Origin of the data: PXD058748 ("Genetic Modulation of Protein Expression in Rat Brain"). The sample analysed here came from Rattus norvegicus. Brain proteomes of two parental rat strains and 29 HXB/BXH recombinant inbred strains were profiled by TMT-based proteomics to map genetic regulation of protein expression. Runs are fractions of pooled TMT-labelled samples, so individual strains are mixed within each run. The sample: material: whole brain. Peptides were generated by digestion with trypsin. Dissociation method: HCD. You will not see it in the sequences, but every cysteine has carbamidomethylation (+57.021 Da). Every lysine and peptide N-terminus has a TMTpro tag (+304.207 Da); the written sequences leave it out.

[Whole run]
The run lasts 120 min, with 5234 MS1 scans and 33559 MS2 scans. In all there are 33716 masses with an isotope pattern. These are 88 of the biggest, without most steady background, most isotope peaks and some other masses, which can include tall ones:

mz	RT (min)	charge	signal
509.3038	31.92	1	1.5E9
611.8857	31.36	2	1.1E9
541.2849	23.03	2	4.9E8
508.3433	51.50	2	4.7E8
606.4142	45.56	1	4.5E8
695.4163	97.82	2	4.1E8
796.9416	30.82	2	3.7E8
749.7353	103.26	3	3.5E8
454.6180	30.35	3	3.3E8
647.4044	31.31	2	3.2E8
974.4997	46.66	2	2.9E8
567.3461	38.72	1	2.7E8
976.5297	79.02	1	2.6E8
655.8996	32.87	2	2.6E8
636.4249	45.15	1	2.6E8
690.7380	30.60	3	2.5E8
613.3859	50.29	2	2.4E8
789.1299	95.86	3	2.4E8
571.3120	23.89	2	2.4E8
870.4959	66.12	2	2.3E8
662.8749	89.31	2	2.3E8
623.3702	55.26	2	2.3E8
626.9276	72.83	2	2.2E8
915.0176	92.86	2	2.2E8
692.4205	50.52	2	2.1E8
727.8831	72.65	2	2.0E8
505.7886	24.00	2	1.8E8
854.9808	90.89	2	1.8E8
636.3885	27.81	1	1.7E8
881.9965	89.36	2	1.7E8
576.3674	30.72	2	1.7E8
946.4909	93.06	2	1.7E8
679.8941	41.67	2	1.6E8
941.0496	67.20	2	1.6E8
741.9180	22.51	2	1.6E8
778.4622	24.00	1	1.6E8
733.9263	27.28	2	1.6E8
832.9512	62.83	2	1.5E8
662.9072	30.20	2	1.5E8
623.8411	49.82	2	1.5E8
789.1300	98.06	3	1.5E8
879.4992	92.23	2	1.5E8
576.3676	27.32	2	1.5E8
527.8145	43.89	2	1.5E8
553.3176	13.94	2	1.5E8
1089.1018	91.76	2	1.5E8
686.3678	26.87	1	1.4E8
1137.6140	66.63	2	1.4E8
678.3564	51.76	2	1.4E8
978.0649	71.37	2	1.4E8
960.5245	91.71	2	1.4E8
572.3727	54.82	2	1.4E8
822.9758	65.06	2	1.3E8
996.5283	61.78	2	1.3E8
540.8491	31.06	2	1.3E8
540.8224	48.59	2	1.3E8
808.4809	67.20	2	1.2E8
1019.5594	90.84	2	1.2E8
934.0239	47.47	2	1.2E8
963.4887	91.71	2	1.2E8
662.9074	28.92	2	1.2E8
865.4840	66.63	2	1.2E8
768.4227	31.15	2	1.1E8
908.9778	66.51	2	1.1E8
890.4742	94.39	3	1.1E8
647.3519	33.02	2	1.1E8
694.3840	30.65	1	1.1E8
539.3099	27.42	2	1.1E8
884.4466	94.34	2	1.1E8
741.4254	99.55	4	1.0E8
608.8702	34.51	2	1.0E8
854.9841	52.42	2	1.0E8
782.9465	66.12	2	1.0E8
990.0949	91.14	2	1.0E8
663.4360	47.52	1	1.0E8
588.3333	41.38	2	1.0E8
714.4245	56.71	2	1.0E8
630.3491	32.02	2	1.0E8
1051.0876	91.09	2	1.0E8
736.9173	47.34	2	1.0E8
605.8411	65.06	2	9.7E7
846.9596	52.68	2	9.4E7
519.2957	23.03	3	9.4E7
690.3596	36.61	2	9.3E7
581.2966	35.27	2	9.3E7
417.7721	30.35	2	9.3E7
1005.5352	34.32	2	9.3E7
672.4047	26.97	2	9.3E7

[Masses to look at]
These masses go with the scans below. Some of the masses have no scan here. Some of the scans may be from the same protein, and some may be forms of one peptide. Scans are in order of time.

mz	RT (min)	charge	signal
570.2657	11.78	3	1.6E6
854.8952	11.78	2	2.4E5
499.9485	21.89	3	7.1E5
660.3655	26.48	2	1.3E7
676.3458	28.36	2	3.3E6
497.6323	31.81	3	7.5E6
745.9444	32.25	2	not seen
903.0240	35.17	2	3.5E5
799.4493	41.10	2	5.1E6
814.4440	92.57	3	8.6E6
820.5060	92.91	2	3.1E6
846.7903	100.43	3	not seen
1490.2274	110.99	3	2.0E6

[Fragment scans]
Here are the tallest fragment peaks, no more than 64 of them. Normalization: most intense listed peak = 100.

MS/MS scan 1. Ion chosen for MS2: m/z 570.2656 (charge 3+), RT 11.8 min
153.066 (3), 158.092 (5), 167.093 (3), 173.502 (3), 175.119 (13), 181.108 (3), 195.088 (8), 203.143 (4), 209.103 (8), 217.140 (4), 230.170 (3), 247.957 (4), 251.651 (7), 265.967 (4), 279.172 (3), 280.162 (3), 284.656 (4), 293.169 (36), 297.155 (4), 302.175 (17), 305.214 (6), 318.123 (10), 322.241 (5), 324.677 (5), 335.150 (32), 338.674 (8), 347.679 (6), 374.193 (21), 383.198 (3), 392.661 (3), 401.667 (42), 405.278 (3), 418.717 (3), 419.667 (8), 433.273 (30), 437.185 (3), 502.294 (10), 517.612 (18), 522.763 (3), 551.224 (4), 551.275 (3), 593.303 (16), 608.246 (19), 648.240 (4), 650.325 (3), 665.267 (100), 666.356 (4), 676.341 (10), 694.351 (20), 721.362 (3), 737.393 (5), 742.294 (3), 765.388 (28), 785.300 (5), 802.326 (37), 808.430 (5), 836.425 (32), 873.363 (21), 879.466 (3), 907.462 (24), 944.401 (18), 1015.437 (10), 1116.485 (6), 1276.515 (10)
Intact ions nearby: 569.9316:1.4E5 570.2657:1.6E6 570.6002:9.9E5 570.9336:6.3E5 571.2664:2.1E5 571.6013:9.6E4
Ion assignments: 665.267: y6+, 401.667: y7++, 802.326: y7+, 335.150: y2+, 836.425: b5+, 433.273: b1+, 765.388: b4+, 907.462: b6+, 873.363: y8+, 694.351: b3+, 608.246: y5+, 944.401: y9+, 593.303: b2+, 175.119: y1+, 676.341: b3-H2O+, 1276.515: y12+, 318.123: y2-NH3+, 1015.437: y10+, 195.088: int HG, 209.103: int AH, 1116.485: y11+, 305.214: tag ion, 158.092: y1-NH3+, 737.393: a4+, 808.430: a5+, 785.300: y7-NH3+, 648.240: y6-NH3+, 551.224: y4+, 666.356: a3+, 437.185: y8++, 181.108: int AH-CO, 392.661: y7-H2O++, 879.466: a6+, 551.275: b8++, 522.763: b7++, 405.278: a1+, 167.093: int HG-CO
Best hit: QCTAAAHGGSECR [99%]

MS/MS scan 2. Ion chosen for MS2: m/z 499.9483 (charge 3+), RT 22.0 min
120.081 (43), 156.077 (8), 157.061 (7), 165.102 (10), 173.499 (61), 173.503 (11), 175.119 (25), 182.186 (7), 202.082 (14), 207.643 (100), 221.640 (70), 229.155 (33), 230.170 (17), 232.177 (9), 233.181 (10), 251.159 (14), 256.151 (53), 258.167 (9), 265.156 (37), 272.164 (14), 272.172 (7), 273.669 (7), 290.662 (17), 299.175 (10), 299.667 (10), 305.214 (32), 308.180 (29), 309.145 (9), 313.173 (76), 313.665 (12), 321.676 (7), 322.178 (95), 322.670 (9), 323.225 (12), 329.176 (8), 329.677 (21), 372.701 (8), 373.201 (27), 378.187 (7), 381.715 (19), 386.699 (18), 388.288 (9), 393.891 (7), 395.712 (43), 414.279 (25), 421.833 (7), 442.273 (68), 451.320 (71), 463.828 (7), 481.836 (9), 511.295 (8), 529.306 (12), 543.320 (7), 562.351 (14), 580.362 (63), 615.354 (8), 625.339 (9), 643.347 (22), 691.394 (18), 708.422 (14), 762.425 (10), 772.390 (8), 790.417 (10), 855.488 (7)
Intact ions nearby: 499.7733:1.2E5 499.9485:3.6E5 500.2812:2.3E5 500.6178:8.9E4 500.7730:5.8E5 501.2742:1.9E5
Ion assignments: 322.178: b3++, 313.173: b3-H2O++, 451.320: y1+, 221.640: b1++, 442.273: b1+, 580.362: y2+, 256.151: b2-H2O++, 120.081: F immonium, 395.712: b4++, 265.156: b2++, 305.214: tag ion, 414.279: a1+, 643.347: b3+, 691.394: y3-NH3+, 708.422: y3+, 562.351: y2-H2O+, 202.082: int SN, 529.306: b2+, 313.665: b3-NH3++, 790.417: b4+, 762.425: a4+, 625.339: b3-H2O+, 615.354: a3+, 511.295: b2-H2O+, 855.488: y4+
Best hit: HSNFQEK [98%]

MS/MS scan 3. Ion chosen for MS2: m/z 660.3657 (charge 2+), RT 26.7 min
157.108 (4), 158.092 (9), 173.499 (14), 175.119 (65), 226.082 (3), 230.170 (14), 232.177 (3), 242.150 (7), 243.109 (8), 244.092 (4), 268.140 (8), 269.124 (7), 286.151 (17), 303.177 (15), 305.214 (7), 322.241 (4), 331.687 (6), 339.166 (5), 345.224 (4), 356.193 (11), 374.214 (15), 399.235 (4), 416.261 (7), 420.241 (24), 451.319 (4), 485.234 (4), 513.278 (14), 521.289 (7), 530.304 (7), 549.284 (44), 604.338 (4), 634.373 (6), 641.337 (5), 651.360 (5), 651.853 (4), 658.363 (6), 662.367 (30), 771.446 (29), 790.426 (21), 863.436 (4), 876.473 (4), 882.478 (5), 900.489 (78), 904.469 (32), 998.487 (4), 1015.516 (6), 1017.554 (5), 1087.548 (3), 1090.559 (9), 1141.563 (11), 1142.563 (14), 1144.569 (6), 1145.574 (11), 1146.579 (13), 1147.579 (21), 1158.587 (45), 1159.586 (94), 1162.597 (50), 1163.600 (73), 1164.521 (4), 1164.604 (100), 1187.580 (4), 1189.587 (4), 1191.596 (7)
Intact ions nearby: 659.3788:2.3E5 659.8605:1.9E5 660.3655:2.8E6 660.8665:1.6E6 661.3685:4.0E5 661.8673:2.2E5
Ion assignments: 900.489: y7+, 175.119: y1+, 549.284: b2+, 904.469: b5+, 662.367: b3+, 771.446: y6+, 420.241: b1+, 790.426: b4+, 286.151: y2-NH3+, 303.177: y2+, 513.278: y4-NH3+, 356.193: int IQN, 158.092: y1-NH3+, 243.109: int QN, 521.289: a2+, 530.304: y4+, 242.150: int IQ, 305.214: tag ion, 416.261: y3+, 658.363: y5+, 634.373: a3+, 641.337: y5-NH3+, 882.478: y7-H2O+, 651.360: p-H2O++, 1017.554: b6+, 876.473: a5+, 399.235: y3-NH3+, 485.234: int EIQN, 651.853: p-NH3++, 157.108: y1-H2O+
Best hit: DEIQNIQR [99%]

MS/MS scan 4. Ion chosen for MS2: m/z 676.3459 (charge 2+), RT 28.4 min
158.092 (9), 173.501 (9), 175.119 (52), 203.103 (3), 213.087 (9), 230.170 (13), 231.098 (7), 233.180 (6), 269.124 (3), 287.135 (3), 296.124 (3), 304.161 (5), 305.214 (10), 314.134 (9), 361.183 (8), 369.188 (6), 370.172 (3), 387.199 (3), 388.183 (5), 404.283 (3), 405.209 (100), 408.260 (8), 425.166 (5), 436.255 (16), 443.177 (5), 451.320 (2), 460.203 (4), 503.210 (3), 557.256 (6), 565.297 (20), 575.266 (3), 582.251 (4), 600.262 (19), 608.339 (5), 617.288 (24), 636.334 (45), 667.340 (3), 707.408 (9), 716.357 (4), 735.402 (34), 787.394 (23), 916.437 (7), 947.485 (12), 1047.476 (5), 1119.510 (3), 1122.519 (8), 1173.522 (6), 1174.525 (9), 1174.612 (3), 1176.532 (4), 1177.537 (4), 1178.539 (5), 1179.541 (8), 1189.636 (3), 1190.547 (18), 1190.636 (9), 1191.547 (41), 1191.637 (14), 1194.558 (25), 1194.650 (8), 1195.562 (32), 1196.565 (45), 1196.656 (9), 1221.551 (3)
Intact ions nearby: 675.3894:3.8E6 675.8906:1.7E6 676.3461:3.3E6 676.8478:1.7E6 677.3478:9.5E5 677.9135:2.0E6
Ion assignments: 405.209: y3+, 175.119: y1+, 636.334: b3+, 735.402: b4+, 617.288: y5+, 787.394: y7+, 565.297: b2+, 600.262: y5-NH3+, 436.255: b1+, 947.485: b6+, 305.214: tag ion, 213.087: int PD, 158.092: y1-NH3+, 707.408: a4+, 314.134: int PDT, 408.260: a1+, 231.098: int TE, 916.437: y8+, 443.177: int PDTE, 608.339: a3+, 388.183: y3-NH3+, 304.161: y2+, 716.357: y6+, 203.103: int TE-CO, 387.199: y3-H2O+, 503.210: y4-NH3+, 287.135: y2-NH3+, 667.340: p-H2O++, 296.124: int PDT-H2O
Best hit: MEAVPDTER [99%]

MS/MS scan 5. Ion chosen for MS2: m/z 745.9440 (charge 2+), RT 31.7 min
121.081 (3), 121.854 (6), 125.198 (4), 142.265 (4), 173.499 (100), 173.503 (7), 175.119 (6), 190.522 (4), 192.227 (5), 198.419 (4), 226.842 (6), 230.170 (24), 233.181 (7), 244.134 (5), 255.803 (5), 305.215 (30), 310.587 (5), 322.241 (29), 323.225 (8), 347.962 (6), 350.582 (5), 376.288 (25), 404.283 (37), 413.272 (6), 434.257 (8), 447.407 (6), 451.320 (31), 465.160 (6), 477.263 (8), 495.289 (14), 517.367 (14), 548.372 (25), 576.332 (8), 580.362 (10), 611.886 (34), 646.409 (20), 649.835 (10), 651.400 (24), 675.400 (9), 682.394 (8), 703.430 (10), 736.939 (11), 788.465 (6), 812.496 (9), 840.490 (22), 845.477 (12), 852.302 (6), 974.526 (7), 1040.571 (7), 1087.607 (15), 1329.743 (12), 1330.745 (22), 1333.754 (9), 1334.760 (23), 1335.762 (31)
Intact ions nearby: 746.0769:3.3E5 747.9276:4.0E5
Ion assignments: 404.283: b1+, 451.320: y1+, 305.215: tag ion, 376.288: a1+, 651.400: y3+, 840.490: b5+, 646.409: b3+, 1087.607: y7+, 517.367: b2+, 845.477: y5+, 736.939: p-H2O++, 703.430: b4+, 580.362: y2+, 812.496: a5+, 1040.571: b7+, 974.526: y6+, 788.465: y4+
Best hit: VLEGHAEK [99%]

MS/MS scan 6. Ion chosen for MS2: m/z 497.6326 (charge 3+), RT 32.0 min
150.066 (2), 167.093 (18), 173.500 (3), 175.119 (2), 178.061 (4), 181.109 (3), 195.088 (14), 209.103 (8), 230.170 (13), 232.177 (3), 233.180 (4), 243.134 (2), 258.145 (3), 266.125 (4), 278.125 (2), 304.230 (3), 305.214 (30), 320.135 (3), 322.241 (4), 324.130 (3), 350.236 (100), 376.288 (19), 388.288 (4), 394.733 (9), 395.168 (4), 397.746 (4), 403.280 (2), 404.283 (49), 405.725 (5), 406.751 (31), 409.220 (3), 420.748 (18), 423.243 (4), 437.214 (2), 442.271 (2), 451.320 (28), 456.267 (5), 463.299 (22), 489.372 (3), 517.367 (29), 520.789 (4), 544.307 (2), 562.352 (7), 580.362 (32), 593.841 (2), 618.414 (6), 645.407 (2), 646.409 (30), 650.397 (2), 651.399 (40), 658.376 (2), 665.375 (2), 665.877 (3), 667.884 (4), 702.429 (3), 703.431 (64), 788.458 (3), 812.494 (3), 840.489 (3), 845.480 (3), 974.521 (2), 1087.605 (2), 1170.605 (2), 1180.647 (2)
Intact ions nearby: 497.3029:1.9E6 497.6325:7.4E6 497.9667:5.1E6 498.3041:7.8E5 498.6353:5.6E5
Same neutral mass as scan 5, in a different charge state and at about the same time. The peaks in common include that scan's b5+, y1+, y2+, y3+, y4+, y5+, y6+ and y7+.
Ion assignments: 703.431: b4+, 404.283: b1+, 651.399: y3+, 580.362: y2+, 646.409: b3+, 305.214: tag ion, 517.367: b2+, 451.320: y1+, 376.288: a1+, 167.093: int GH-CO, 420.748: b5++, 195.088: int GH, 394.733: y4++, 209.103: int HA, 562.352: y2-H2O+, 618.414: a3+, 456.267: b6++, 266.125: int GHA, 395.168: int EGHA, 423.243: y5++, 520.789: b7++, 840.489: b5+, 845.480: y5+, 489.372: a2+, 812.494: a5+, 181.109: int HA-CO, 788.458: y4+, 324.130: int EGH, 243.134: int LE, 1087.605: y7+, 437.214: int LEGH, 974.521: y6+, 544.307: y7++
Best hit: VLEGHAEK [99%]

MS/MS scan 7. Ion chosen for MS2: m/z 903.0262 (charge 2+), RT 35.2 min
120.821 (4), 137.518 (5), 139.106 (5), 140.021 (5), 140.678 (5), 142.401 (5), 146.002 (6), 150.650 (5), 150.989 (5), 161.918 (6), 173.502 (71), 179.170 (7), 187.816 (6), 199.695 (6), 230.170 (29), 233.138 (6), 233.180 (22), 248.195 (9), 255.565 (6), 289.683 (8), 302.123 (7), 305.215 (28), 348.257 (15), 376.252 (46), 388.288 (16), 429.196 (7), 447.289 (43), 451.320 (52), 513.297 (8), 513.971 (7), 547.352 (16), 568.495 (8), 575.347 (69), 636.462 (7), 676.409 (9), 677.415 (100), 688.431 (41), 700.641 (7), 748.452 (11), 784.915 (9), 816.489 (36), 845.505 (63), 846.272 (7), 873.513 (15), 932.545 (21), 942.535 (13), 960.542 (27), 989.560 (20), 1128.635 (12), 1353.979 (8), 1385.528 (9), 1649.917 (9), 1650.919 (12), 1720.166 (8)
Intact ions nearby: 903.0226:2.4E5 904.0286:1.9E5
Ion assignments: 677.415: y3+, 575.347: b3+, 845.505: y5+, 451.320: y1+, 376.252: b1+, 447.289: b2+, 688.431: b4+, 816.489: b5+, 305.215: tag ion, 960.542: b7+, 932.545: y6+, 989.560: y7+, 547.352: a3+, 873.513: b6+, 348.257: a1+, 942.535: b7-H2O+, 1128.635: b9+, 748.452: y4+
Best hit: AAQLQGSPAPEK [99%]

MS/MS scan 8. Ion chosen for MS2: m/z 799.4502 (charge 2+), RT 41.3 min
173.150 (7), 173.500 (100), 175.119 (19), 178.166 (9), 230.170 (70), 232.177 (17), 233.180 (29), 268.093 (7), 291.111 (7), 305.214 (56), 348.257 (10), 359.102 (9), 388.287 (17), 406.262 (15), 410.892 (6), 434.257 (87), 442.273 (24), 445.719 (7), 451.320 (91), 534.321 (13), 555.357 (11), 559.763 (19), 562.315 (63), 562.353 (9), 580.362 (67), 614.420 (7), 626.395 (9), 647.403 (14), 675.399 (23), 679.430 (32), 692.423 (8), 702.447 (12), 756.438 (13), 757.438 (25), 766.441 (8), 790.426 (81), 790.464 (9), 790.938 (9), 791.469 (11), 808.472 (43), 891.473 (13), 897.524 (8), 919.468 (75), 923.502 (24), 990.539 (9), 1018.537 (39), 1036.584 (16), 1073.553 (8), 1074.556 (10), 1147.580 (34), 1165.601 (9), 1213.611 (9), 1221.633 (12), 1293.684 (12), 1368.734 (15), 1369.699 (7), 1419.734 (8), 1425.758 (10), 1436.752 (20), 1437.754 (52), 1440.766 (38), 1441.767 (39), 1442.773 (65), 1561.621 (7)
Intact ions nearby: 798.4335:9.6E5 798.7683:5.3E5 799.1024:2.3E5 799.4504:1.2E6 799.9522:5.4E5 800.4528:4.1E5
Ion assignments: 451.320: y1+, 434.257: b1+, 790.426: b4+, 919.468: b5+, 580.362: y2+, 562.315: b2+, 305.214: tag ion, 808.472: y4+, 1018.537: b6+, 1147.580: b7+, 679.430: y3+, 923.502: y5+, 675.399: b3+, 1036.584: y6+, 406.262: a1+, 647.403: a3+, 534.321: a2+, 891.473: a5+, 562.353: y2-H2O+, 790.464: y4-H2O+, 790.938: p-NH3++, 990.539: a6+
Best hit: EQLDEVEK [99%]

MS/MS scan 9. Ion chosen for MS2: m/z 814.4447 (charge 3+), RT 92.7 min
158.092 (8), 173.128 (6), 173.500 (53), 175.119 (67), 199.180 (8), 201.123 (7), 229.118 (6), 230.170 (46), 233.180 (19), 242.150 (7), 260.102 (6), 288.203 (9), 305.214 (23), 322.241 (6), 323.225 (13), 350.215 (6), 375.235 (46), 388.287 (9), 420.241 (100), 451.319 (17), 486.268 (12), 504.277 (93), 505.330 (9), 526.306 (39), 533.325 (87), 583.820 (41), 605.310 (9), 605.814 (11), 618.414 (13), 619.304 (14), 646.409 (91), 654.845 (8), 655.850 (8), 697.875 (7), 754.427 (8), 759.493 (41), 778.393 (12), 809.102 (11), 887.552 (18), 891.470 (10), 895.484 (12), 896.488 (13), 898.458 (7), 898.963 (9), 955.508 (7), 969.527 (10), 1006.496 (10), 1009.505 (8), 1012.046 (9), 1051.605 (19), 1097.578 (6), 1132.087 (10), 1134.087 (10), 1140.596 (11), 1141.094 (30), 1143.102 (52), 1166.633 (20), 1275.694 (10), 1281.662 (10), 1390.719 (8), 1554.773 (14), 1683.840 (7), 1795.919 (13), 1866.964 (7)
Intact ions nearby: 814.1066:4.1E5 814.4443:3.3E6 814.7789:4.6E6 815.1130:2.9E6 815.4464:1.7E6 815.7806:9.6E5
Ion assignments: 420.241: b1+, 504.277: y4+, 646.409: b3+, 533.325: b2+, 175.119: y1+, 375.235: y3+, 759.493: b4+, 583.820: y7++, 526.306: y6++, 305.214: tag ion, 1166.633: y7+, 1051.605: y6+, 887.552: b5+, 1554.773: y10+, 619.304: y5+, 618.414: a3+, 1795.919: y12+, 778.393: int DDKD, 486.268: y4-H2O+, 969.527: b11++, 1281.662: y8+, 1275.694: b8+, 898.963: y12++ iso1, 288.203: y2+, 505.330: a2+, 1390.719: b9+, 158.092: y1-NH3+, 697.875: y9++, 242.150: int LQ, 201.123: int SI, 898.458: y12++, 229.118: int LD, 173.128: int SI-CO
Best hit: DLILQCLDDKDESIR [99%]

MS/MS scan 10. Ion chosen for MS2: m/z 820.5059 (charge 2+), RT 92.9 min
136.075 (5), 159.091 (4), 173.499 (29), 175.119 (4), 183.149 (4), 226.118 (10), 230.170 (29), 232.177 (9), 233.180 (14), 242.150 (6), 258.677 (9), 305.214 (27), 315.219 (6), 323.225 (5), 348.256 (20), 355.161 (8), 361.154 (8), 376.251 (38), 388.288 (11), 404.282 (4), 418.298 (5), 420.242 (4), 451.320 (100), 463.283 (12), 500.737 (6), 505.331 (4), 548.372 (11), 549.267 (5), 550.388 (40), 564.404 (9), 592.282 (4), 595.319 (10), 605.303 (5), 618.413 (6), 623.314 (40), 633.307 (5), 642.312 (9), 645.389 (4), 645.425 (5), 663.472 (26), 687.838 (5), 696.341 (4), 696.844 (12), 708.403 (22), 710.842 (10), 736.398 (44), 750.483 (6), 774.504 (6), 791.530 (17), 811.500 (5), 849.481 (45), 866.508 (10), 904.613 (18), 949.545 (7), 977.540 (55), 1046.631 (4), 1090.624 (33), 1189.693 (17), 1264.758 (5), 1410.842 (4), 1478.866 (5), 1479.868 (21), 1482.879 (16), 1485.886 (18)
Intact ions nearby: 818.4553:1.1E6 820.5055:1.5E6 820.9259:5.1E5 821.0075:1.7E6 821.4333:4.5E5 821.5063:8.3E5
Ion assignments: 451.320: y1+, 977.540: b6+, 849.481: b5+, 736.398: b4+, 623.314: b3+, 550.388: y2+, 376.251: b1+, 1090.624: b7+, 305.214: tag ion, 663.472: y3+, 708.403: a4+, 348.256: a1+, 904.613: y5+, 791.530: y4+, 1189.693: b8+, 463.283: b2+, 595.319: a3+, 361.154: int SCI, 949.545: a6+, 242.150: int LQ, 774.504: y4-NH3+, 811.500: p-H2O++, 605.303: b3-H2O+, 1264.758: y8+
Best hit: ASCILQLVK [99%]

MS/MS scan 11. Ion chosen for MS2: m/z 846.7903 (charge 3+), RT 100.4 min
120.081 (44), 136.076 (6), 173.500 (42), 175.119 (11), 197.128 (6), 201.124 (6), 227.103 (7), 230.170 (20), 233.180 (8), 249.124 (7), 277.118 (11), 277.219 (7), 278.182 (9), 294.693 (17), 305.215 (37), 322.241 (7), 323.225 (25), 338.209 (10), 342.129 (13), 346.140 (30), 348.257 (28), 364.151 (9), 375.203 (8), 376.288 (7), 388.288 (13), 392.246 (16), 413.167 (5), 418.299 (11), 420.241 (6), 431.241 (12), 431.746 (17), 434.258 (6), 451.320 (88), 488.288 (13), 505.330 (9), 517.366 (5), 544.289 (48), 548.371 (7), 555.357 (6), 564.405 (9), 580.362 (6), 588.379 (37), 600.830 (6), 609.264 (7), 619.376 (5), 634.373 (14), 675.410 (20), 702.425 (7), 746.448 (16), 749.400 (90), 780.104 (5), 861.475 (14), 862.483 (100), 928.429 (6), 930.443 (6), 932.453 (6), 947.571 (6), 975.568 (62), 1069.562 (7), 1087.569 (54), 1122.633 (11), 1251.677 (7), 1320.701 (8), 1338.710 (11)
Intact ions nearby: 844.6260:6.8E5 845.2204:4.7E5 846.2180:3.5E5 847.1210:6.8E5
Ion assignments: 862.483: b5+, 749.400: b4+, 451.320: y1+, 975.568: b6+, 1087.569: y7+, 544.289: y7++, 120.081: F immonium, 588.379: y2+, 305.215: tag ion, 346.140: int FES-H2O, 675.410: y3+, 294.693: y2++, 746.448: y4+, 392.246: b1+, 634.373: b3+, 861.475: y5+, 342.129: int PED, 431.241: y5++, 277.118: int FE, 1338.710: b9+, 1122.633: b7+, 338.209: y3++, 364.151: int FES, 505.330: b2+, 1320.701: b9-H2O+, 1251.677: b8+, 249.124: int FE-CO, 1069.562: y7-H2O+, 227.103: int PE, 947.571: a6+, 600.830: y8++, 201.124: int SL, 413.167: int PEDA
Best hit: SLEDLIFESLPEDASHK [99%]

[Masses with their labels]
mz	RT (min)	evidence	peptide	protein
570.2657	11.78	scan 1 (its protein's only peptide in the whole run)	QCTAAAHGGSECR	Adgrb3 (rests on one peptide)
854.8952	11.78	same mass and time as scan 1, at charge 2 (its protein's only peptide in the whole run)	QCTAAAHGGSECR	Adgrb3 (rests on one peptide)
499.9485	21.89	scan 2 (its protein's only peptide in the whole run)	HSNFQEK	Sec23ip (rests on one peptide)
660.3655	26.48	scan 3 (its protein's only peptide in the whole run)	DEIQNIQR	Myh10 (rests on one peptide)
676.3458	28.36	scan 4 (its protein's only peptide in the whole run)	MEAVPDTER	Ube2o (rests on one peptide)
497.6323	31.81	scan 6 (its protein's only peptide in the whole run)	VLEGHAEK	Ssb (rests on one peptide)
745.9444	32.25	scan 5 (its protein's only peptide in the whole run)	VLEGHAEK	Ssb (rests on one peptide)
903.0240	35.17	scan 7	AAQLQGSPAPEK	Numa1
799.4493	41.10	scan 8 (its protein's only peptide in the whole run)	EQLDEVEK	Itsn1 (rests on one peptide)
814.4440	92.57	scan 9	DLILQCLDDKDESIR	Ap3d1
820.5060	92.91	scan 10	ASCILQLVK	Ap3d1
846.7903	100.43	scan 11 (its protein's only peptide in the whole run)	SLEDLIFESLPEDASHK	Ate1 (rests on one peptide)
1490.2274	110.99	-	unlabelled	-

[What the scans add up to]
- Scans 9 and 10: 2 peptides of AP-3 complex subunit delta-1 (Ap3d1, F7F0K5). These scans cover residues 343-357 and 572-580 of its 1204 residues.